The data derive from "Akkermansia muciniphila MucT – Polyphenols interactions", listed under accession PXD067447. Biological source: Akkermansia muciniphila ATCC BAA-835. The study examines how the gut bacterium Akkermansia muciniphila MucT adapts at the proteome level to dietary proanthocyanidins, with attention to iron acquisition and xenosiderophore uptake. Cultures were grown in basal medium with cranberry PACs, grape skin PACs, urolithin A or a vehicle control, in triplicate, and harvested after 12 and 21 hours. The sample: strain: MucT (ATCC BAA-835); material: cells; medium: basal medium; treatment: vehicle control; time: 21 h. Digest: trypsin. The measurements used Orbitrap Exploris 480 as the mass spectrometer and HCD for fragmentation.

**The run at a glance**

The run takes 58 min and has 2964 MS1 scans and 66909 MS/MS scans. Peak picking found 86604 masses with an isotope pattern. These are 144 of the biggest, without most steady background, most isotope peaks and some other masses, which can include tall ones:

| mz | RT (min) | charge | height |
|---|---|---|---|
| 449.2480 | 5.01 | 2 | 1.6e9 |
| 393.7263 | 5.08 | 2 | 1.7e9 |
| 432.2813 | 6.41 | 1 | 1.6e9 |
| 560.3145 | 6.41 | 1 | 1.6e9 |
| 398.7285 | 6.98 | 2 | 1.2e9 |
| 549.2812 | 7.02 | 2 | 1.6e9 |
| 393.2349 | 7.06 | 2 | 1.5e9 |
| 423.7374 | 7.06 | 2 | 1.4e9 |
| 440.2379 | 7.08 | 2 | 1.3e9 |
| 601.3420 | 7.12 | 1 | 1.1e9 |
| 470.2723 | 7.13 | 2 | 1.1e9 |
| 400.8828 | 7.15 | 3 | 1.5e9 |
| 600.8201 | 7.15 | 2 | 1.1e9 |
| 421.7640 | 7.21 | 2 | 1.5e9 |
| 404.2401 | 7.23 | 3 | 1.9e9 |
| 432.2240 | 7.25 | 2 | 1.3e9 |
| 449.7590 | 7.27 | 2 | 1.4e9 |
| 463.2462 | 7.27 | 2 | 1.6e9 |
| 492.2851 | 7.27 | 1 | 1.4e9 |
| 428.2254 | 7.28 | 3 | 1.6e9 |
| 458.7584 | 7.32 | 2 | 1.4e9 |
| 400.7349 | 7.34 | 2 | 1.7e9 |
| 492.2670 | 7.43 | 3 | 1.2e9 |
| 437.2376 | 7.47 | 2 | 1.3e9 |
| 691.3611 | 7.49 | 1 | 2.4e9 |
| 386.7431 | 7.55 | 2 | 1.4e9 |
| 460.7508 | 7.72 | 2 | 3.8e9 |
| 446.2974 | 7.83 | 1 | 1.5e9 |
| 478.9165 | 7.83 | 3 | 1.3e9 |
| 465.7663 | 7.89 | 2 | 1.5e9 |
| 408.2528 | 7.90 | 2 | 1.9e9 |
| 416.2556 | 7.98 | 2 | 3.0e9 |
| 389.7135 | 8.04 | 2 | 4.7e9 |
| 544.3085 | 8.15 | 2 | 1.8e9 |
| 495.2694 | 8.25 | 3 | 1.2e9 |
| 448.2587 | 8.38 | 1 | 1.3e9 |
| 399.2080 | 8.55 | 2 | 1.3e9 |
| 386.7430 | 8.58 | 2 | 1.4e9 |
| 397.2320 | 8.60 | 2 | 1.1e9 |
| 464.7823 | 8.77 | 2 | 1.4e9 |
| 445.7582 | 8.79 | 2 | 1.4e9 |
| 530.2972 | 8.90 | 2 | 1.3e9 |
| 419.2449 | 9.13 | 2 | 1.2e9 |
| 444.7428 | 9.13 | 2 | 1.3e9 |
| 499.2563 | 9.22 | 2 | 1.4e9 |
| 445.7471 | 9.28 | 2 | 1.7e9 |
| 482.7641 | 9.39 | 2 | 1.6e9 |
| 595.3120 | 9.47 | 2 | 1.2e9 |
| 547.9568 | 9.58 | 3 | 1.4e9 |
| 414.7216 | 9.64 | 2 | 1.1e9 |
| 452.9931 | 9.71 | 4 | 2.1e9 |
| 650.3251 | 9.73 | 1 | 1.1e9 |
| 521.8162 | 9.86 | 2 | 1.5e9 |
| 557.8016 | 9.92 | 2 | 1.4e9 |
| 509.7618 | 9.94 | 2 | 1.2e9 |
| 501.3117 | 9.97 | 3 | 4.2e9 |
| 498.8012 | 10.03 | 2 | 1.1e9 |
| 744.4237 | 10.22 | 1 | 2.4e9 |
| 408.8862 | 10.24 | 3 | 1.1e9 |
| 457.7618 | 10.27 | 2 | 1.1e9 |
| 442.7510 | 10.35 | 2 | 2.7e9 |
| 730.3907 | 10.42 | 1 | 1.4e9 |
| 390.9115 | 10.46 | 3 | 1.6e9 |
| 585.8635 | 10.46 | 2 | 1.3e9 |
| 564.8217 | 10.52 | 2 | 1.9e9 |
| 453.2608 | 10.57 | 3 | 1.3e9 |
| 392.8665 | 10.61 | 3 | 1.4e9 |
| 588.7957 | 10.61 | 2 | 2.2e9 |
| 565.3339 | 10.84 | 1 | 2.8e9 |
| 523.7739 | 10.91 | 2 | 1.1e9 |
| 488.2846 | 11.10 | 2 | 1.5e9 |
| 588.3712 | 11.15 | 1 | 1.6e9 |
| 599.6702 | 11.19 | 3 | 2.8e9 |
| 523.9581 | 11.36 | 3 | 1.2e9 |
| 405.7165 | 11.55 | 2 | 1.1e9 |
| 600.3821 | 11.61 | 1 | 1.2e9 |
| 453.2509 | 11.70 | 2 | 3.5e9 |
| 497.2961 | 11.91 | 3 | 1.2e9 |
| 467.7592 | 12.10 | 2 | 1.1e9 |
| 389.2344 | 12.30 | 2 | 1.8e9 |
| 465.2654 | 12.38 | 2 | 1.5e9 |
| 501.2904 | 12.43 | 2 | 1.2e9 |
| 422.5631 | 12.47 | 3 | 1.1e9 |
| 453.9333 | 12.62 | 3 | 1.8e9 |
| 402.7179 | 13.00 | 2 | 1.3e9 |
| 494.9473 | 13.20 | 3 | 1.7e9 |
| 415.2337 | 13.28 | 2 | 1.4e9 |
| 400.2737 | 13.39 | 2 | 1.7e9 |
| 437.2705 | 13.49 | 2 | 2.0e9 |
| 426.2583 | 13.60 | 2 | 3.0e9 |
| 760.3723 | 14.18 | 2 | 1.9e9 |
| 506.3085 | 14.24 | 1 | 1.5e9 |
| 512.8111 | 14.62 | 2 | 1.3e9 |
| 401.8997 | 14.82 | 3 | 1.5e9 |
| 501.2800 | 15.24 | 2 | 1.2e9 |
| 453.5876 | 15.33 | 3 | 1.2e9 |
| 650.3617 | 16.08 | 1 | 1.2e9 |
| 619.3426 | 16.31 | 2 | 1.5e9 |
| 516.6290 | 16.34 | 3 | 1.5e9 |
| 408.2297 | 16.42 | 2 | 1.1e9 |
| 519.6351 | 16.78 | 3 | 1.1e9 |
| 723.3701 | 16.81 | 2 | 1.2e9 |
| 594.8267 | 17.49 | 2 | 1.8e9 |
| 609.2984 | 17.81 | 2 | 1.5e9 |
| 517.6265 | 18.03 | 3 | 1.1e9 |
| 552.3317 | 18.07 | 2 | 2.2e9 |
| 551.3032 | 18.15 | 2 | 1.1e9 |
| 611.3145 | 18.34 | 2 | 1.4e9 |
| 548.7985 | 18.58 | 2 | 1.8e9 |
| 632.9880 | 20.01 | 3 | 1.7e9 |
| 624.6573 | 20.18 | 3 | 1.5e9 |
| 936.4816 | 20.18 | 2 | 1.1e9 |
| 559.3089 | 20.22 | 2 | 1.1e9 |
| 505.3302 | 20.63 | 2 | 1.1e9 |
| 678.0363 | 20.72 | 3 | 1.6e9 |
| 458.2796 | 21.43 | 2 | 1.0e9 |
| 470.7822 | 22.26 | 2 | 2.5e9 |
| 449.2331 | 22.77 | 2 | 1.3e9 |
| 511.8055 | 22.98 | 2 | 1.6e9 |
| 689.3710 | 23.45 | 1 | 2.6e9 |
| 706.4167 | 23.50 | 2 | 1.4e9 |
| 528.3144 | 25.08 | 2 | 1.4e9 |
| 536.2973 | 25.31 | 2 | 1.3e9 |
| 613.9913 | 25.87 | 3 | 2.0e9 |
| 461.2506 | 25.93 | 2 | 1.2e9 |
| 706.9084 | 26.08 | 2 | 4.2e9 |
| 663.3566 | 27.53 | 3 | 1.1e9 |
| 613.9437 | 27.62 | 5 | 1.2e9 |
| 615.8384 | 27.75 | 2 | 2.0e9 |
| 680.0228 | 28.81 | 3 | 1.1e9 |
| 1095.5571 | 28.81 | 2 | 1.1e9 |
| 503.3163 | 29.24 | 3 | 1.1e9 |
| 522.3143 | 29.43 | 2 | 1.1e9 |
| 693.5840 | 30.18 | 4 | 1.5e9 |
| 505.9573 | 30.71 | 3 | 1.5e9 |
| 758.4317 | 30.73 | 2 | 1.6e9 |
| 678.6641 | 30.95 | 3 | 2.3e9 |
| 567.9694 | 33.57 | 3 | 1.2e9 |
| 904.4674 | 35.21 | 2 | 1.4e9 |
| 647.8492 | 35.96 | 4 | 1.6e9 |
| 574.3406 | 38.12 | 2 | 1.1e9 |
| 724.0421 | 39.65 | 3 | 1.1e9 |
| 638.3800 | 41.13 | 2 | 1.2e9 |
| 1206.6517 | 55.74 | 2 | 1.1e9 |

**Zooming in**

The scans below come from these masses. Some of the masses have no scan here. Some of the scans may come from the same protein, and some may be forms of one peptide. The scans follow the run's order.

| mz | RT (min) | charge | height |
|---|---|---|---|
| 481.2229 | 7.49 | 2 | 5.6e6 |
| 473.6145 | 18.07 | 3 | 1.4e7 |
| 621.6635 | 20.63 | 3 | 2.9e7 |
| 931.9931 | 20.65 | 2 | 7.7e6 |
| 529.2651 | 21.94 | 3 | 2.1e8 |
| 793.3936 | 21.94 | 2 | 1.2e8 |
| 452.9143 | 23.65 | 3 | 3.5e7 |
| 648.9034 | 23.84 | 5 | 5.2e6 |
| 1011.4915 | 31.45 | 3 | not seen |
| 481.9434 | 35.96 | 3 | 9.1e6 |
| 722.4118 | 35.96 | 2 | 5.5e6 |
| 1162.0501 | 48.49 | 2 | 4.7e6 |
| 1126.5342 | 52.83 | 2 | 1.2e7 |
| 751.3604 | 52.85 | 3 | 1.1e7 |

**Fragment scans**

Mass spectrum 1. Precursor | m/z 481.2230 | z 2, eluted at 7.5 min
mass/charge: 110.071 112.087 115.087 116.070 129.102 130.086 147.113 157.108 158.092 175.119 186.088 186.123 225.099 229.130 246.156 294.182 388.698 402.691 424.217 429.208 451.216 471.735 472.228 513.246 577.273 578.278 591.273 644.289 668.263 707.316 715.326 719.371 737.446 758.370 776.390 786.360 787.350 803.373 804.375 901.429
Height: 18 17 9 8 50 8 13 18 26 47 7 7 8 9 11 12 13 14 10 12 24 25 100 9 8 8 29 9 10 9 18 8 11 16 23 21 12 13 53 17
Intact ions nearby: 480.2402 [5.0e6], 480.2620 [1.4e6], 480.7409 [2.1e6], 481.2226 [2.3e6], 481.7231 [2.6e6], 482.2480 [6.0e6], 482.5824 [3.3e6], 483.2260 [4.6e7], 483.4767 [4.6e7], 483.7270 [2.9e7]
Fragment annotation: {"y1 +K": 147.113, "y2 +F": 294.182, "y6": 803.373, "b6": 668.263, "y1-H2O": 129.102, "y1-NH3": 130.086, "imm. H": 110.071}
Proposed sequence: TGEHQDFK
Confidence: 90%

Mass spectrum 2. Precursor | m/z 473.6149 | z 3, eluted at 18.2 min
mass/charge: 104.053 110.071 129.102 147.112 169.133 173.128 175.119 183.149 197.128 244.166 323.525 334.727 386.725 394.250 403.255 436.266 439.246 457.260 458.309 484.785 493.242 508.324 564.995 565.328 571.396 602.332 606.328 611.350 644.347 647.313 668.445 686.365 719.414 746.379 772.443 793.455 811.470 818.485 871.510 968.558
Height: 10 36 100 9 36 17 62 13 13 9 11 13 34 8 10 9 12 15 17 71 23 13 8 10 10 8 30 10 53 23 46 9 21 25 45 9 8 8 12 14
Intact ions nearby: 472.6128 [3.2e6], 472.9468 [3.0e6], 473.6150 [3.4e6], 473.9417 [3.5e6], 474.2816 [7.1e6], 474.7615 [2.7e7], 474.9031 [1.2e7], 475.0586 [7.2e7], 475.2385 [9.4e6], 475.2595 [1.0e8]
Fragment annotation: {"y1 +R": 175.119, "y4 +VLA": 458.309, "y5 +I": 571.396, "y6 +P": 668.445, "y6^2": 334.727, "y7^2 +H": 403.255, "y9^2 +PL": 508.324, "imm. H": 110.071}
Proposed sequence: ACKTPLHPIVLAR
Confidence: 99%
Probable co-eluting peptide: AQKPVSLSIPVKGGQQVR [z=4] - b6 611.350, y6 644.347, y7 772.443, b8 811.470, y8 871.510, y9 968.558

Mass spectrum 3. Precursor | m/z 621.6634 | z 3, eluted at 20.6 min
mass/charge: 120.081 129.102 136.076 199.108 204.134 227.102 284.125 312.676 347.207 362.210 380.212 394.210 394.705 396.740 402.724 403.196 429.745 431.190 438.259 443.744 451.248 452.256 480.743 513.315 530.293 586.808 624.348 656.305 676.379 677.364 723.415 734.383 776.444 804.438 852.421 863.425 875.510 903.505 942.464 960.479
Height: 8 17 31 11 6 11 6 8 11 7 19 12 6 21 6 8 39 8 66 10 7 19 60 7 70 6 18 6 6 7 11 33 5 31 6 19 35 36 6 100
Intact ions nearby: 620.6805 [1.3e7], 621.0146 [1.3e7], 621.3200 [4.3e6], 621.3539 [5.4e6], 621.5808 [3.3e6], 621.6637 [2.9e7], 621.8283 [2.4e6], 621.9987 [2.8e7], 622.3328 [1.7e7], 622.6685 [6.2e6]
Fragment annotation: {"y2 +GK": 204.134, "y6": 530.293, "y7 +F": 677.364, "y8 +G": 734.383, "y9 +E": 863.425, "y10 +P": 960.479, "y10^2": 480.743, "b4": 513.315, "b5 +Y": 676.379, "b6 +Q": 804.438, "b6^2": 402.724, "b7 +V": 903.505, "b7^2": 452.256, "y1-H2O": 129.102, "y10-H2O": 942.464, "b6-NH3^2": 394.210, "b7-NH3^2": 443.744, "a6": 776.444, "a7": 875.510, "internal PE-CO": 199.108, "internal PE": 227.102, "internal PEG": 284.125, "internal PEGF": 431.190, "imm. F": 120.081, "imm. Y": 136.076}
Proposed sequence: LRKDYQVPEGFPGATGK
Confidence: 99%

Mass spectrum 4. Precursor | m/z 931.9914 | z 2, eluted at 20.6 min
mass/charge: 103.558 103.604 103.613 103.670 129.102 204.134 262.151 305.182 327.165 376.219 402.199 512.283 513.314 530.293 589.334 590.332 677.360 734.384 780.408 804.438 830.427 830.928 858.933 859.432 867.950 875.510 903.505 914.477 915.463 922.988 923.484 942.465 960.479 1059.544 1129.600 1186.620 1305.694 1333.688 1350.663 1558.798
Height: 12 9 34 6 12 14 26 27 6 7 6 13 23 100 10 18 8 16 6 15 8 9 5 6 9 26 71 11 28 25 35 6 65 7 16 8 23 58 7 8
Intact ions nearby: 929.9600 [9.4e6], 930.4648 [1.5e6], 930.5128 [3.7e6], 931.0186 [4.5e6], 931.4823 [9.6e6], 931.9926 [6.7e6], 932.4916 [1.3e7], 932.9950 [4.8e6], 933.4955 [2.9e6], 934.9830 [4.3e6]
The same neutral mass as scan 3, in a different charge state and at about the same time. The peaks in common include scan 3's b4, b6, b7, y2, y6, y7, y8 and y10.
Fragment annotation: {"y2 +GK": 204.134, "y3 +T": 305.182, "y4 +A": 376.219, "y6 +PG": 530.293, "y7 +F": 677.360, "y8 +G": 734.384, "y10 +PE": 960.479, "y11 +V": 1059.544, "y13 +YQ": 1350.663, "b4": 513.314, "b6 +YQ": 804.438, "b7 +V": 903.505, "b9 +PE": 1129.600, "b10 +G": 1186.620, "b11 +F": 1333.688, "b14 +PGA": 1558.798, "b15^2 +T": 830.427, "b16^2 +G": 858.933, "y1-H2O": 129.102, "y6-H2O": 512.283, "y10-H2O": 942.465, "a7": 875.510, "a11": 1305.694, "precursor-H2O^2": 922.988, "precursor-NH3^2": 923.484, "internal PGAT": 327.165, "b15^2 iso1": 830.928, "b16^2 iso1": 859.432}
Proposed sequence: LRKDYQVPEGFPGATGK
Confidence: 99%

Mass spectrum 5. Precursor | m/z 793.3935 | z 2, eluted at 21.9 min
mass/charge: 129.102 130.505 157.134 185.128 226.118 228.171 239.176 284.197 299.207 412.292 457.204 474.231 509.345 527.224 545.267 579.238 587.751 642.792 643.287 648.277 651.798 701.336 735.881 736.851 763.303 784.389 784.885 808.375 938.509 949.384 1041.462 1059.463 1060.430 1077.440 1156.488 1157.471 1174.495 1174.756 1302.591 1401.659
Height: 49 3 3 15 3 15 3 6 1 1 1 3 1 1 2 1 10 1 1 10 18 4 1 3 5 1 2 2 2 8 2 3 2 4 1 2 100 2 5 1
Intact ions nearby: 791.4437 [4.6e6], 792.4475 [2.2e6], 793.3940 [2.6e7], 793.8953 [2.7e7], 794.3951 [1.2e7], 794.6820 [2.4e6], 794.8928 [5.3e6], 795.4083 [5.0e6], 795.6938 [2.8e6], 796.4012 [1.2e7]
Fragment annotation: {"y4": 474.231, "y5 +A": 545.267, "y6 +C": 648.277, "y7 +D": 763.303, "y8 +W": 949.384, "y9 +Q": 1077.440, "y10 +P": 1174.495, "y10^2": 587.751, "y11 +K": 1302.591, "y11^2": 651.798, "y12 +V": 1401.659, "y12^2": 701.336, "y13^2 +A": 736.851, "b2 +LA": 185.128, "b3 +V": 284.197, "b4 +K": 412.292, "b5 +P": 509.345, "b8 +QWD": 938.509, "y4-NH3": 457.204, "y10-H2O": 1156.488, "y10-NH3": 1157.471, "y10-NH3^2": 579.238, "y11-H2O^2": 642.792, "y11-NH3^2": 643.287, "a2": 157.134, "precursor-H2O^2": 784.389, "precursor-NH3^2": 784.885, "internal PQ": 226.118, "internal VK": 228.171, "internal AVK": 299.207, "internal PQWD": 527.224}
Proposed sequence: LAVKPQWDCAPSRD
Confidence: 99%

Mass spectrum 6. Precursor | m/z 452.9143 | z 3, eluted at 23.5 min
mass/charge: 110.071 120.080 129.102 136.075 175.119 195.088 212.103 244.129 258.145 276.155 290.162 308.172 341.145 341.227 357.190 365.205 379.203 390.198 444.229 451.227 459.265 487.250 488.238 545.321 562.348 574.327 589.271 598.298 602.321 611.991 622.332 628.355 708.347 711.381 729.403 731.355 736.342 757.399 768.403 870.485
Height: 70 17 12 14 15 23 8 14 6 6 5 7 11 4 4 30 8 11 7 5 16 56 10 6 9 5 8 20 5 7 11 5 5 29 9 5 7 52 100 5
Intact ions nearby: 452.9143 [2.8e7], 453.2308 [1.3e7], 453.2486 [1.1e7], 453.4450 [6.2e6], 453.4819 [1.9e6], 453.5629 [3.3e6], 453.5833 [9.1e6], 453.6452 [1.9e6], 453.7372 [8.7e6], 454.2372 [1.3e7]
Fragment annotation: {"y1 +R": 175.119, "y6": 870.485, "b4": 487.250, "b4^2": 244.129, "imm. F": 120.080, "imm. Y": 136.075}
Proposed sequence: TKQEEKFYKR
Confidence: 50%

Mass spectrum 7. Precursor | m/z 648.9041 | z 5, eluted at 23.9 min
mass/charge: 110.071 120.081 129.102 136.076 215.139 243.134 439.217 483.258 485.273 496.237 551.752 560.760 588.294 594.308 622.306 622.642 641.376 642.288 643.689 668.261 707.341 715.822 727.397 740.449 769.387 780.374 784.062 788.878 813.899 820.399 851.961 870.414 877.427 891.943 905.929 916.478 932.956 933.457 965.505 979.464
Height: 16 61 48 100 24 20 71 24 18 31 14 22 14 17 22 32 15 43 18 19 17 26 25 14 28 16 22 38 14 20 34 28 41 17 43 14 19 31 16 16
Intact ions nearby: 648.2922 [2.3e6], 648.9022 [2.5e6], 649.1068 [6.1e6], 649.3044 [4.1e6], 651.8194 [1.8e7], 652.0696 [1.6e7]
Fragment annotation: {"y5": 594.308, "y7 +GE": 780.374, "y8 +P": 877.427, "y8^2": 439.217, "y9^2 +N": 496.237, "y10^2 +E": 560.760, "y11^2 +Y": 642.288, "y12^2 +F": 715.822, "b6": 668.261, "b12^2": 707.341, "b13^2 +Y": 788.878, "b14^2 +Y": 870.414, "b15^2 +A": 905.929, "b16^2 +F": 979.464, "y10-H2O^2": 551.752, "imm. H": 110.071, "imm. F": 120.081, "imm. Y": 136.076}
Proposed sequence: TGEHQDFKNRSLYYAFYENPGEHNAPR
Confidence: 90%

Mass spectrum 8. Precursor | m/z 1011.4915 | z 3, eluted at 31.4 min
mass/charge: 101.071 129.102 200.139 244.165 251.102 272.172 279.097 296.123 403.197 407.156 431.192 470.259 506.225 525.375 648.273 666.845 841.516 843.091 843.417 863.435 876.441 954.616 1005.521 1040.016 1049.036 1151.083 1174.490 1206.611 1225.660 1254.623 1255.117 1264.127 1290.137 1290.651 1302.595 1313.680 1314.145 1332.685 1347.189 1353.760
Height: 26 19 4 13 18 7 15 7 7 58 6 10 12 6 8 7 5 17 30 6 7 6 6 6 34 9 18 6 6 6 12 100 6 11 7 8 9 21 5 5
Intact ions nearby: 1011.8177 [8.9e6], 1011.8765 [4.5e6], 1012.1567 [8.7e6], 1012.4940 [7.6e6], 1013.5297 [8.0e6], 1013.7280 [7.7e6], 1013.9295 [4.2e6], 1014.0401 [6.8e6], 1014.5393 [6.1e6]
Relative to scan 5, the neutral mass is about 1446.68 Da heavier. Shared peaks include that scan's y6, y10 and y11.
Fragment annotation: {"y6": 648.273, "y10": 1174.490, "y11 +K": 1302.595, "y20^2": 1049.036, "y22^2 +GF": 1151.083, "y24^2 +PE": 1264.127, "y25^2 +V": 1313.680, "b2 +DY": 279.097, "b3 +Q": 407.156, "b4 +V": 506.225, "y20-H2O^2": 1040.016, "y23-H2O^2": 1206.611, "y24-H2O^2": 1255.117, "a2": 251.102, "internal PEGF": 431.192, "imm. Q": 101.071}
Proposed sequence: DYQVPEGFPGATGKLAVKPQWDCAPSRD
Confidence: 90%

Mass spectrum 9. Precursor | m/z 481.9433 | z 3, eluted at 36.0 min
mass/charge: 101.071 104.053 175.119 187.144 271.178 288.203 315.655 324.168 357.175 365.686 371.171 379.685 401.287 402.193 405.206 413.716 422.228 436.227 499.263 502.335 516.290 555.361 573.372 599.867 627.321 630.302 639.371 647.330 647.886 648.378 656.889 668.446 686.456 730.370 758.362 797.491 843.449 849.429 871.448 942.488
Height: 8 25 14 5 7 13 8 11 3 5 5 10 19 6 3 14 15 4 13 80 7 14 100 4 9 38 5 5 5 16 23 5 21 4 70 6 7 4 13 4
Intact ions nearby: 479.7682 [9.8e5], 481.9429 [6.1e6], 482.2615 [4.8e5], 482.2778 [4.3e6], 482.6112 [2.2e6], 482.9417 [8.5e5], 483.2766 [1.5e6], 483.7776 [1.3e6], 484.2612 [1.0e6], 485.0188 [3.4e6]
Fragment annotation: {"y1 +R": 175.119, "y2 +L": 288.203, "y3 +L": 401.287, "y4 +T": 502.335, "y5 +A": 573.372, "y6 +L": 686.456, "y10^2": 599.867, "y11^2 +N": 656.889, "b3 +MNR": 402.193, "b5 +LD": 630.302, "b5^2": 315.655, "b6 +Q": 758.362, "b6^2": 379.685, "b7 +L": 871.448, "b7^2": 436.227, "b8 +A": 942.488, "y2-NH3": 271.178, "y5-H2O": 555.361, "y6-H2O": 668.446, "y7-NH3": 797.491, "y11-H2O^2": 647.886, "y11-NH3^2": 648.378, "b6-NH3^2": 371.171, "a6": 730.370, "a7": 843.449, "internal LDQ": 357.175, "internal NRLD": 499.263, "imm. Q": 101.071, "imm. M": 104.053}
Proposed sequence: MNRLDQLATLLR
Confidence: 99%

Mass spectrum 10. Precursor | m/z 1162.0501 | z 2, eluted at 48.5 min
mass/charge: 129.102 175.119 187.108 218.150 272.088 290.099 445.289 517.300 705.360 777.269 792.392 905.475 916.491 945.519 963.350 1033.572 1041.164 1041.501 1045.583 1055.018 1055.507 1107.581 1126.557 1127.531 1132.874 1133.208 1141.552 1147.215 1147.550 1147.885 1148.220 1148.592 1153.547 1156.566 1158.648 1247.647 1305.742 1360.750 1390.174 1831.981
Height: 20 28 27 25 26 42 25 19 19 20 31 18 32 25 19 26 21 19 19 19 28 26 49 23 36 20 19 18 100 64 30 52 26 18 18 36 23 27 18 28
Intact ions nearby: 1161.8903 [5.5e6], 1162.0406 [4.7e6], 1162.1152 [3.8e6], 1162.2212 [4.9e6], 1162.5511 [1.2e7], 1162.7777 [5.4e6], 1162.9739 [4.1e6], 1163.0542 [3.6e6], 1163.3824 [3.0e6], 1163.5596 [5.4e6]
Fragment annotation: {"y2 +AK": 218.150, "y5 +GLE": 517.300, "y7 +GM": 705.360, "y8 +S": 792.392, "y9 +L": 905.475, "y10 +K": 1033.572, "y11 +D": 1148.592, "y13 +LV": 1360.750, "b7": 777.269, "b8 +W": 963.350, "y1-H2O": 129.102, "a2": 187.108, "precursor-NH3^2": 1153.547}
Proposed sequence: DVSDC[Propionamide]ADWLVDKLSGMGLEAK
Confidence: 70%

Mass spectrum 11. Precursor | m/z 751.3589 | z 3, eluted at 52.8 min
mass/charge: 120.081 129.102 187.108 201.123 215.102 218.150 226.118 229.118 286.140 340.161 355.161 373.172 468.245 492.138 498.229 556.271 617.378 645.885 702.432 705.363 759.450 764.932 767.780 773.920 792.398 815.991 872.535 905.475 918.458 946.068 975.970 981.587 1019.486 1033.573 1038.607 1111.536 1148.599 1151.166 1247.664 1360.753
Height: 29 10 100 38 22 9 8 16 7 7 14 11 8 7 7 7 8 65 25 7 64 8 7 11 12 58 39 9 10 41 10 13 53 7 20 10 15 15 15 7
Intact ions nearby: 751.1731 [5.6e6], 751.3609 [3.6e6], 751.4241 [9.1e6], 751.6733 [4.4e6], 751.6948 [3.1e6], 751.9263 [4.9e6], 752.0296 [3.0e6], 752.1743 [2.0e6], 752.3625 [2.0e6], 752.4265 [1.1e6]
Fragment annotation: {"y2 +AK": 218.150, "y7": 705.363, "y8 +S": 792.398, "y9 +L": 905.475, "y10 +K": 1033.573, "y11 +D": 1148.599, "y12 +V": 1247.664, "y13 +L": 1360.753, "y14^2 +W": 773.920, "y17^2 +CAD": 918.458, "y18^2 +D": 975.970, "y19^2 +S": 1019.486, "b2 +DV": 215.102, "y1-H2O": 129.102, "y2-NH3": 201.123, "a2": 187.108}
Proposed sequence: DVSDCADWLVDKLSGMGLEAK
Confidence: 99%

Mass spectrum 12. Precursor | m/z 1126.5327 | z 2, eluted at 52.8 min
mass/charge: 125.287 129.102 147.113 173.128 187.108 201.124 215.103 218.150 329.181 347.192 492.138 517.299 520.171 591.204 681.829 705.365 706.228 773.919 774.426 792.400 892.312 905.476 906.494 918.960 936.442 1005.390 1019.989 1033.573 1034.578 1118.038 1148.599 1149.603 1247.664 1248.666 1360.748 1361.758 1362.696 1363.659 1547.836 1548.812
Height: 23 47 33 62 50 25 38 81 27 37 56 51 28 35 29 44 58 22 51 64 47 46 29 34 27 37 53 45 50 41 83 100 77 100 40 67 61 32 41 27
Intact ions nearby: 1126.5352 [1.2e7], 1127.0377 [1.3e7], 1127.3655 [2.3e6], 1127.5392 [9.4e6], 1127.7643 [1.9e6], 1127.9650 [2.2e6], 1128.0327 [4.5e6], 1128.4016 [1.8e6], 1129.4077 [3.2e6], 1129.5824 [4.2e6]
The same neutral mass as scan 11, in a different charge state and at about the same time. Recurring here: scan 11's y7, y8, y9, y10, y11, y12, y13 and y14^2.
Fragment annotation: {"y1 +K": 147.113, "y2 +A": 218.150, "y3 +E": 347.192, "y5 +GL": 517.299, "y7 +GM": 705.365, "y8 +S": 792.400, "y9 +L": 905.476, "y10 +K": 1033.573, "y11 +D": 1148.599, "y12 +V": 1247.664, "y13 +L": 1360.748, "y14^2 +W": 773.919, "b2 +DV": 215.103, "b5 +SDC": 520.171, "b6 +A": 591.204, "b7 +D": 706.228, "b8 +W": 892.312, "b9 +L": 1005.390, "y1-H2O": 129.102, "y2-NH3": 201.124, "y3-H2O": 329.181, "a2": 187.108, "y10 iso1": 1034.578, "y11 iso1": 1149.603, "y12 iso1": 1248.666}
Proposed sequence: DVSDCADWLVDKLSGMGLEAK
Confidence: 99%

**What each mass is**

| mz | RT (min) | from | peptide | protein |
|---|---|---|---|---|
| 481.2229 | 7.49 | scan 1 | TGEHQDFK | Sulfatase (B2UQX4) |
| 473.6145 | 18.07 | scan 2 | ACKTPLHPIVLAR | Peptidase M20 (B2UMM1) |
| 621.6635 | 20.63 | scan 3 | LRKDYQVPEGFPGATGK | Sulfatase (B2UQX4) |
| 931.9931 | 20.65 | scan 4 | LRKDYQVPEGFPGATGK | Sulfatase (B2UQX4) |
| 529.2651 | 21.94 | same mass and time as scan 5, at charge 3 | LAVKPQWDCAPSRD | Sulfatase (B2UQX4) |
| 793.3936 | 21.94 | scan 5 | LAVKPQWDCAPSRD | Sulfatase (B2UQX4) |
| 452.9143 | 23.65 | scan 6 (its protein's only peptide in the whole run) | TKQEEKFYKR (uncertain) | Uncharacterized protein (A0AAP8NJI7), if the peptide is right (rests on one peptide) |
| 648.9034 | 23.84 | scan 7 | TGEHQDFKNRSLYYAFYENPGEHNAPR | Sulfatase (B2UQX4) |
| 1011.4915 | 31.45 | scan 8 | DYQVPEGFPGATGKLAVKPQWDCAPSRD | Sulfatase (B2UQX4) |
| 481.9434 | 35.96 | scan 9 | MNRLDQLATLLR | Peptidase M20 (B2UMM1) |
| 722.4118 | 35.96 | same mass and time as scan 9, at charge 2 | MNRLDQLATLLR | Peptidase M20 (B2UMM1) |
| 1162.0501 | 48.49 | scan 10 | DVSDC[Propionamide]ADWLVDKLSGMGLEAK (uncertain) | Peptidase M20 (B2UMM1), if the peptide is right |
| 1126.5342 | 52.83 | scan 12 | DVSDCADWLVDKLSGMGLEAK | Peptidase M20 (B2UMM1) |
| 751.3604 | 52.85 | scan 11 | DVSDCADWLVDKLSGMGLEAK | Peptidase M20 (B2UMM1) |

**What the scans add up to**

- Scans 1, 3, 4, 5, 7 and 8: 5 peptides of Sulfatase (Amuc_1033, B2UQX4). These scans cover residues 470-496 and 551-581 of its 581 residues.
- Scans 2, 9, 11 and 12: 3 peptides of Peptidase M20 (Amuc_1759, B2UMM1). These scans cover residues 20-31 and 44-77 of its 465 residues. Scan 10 may belong here too.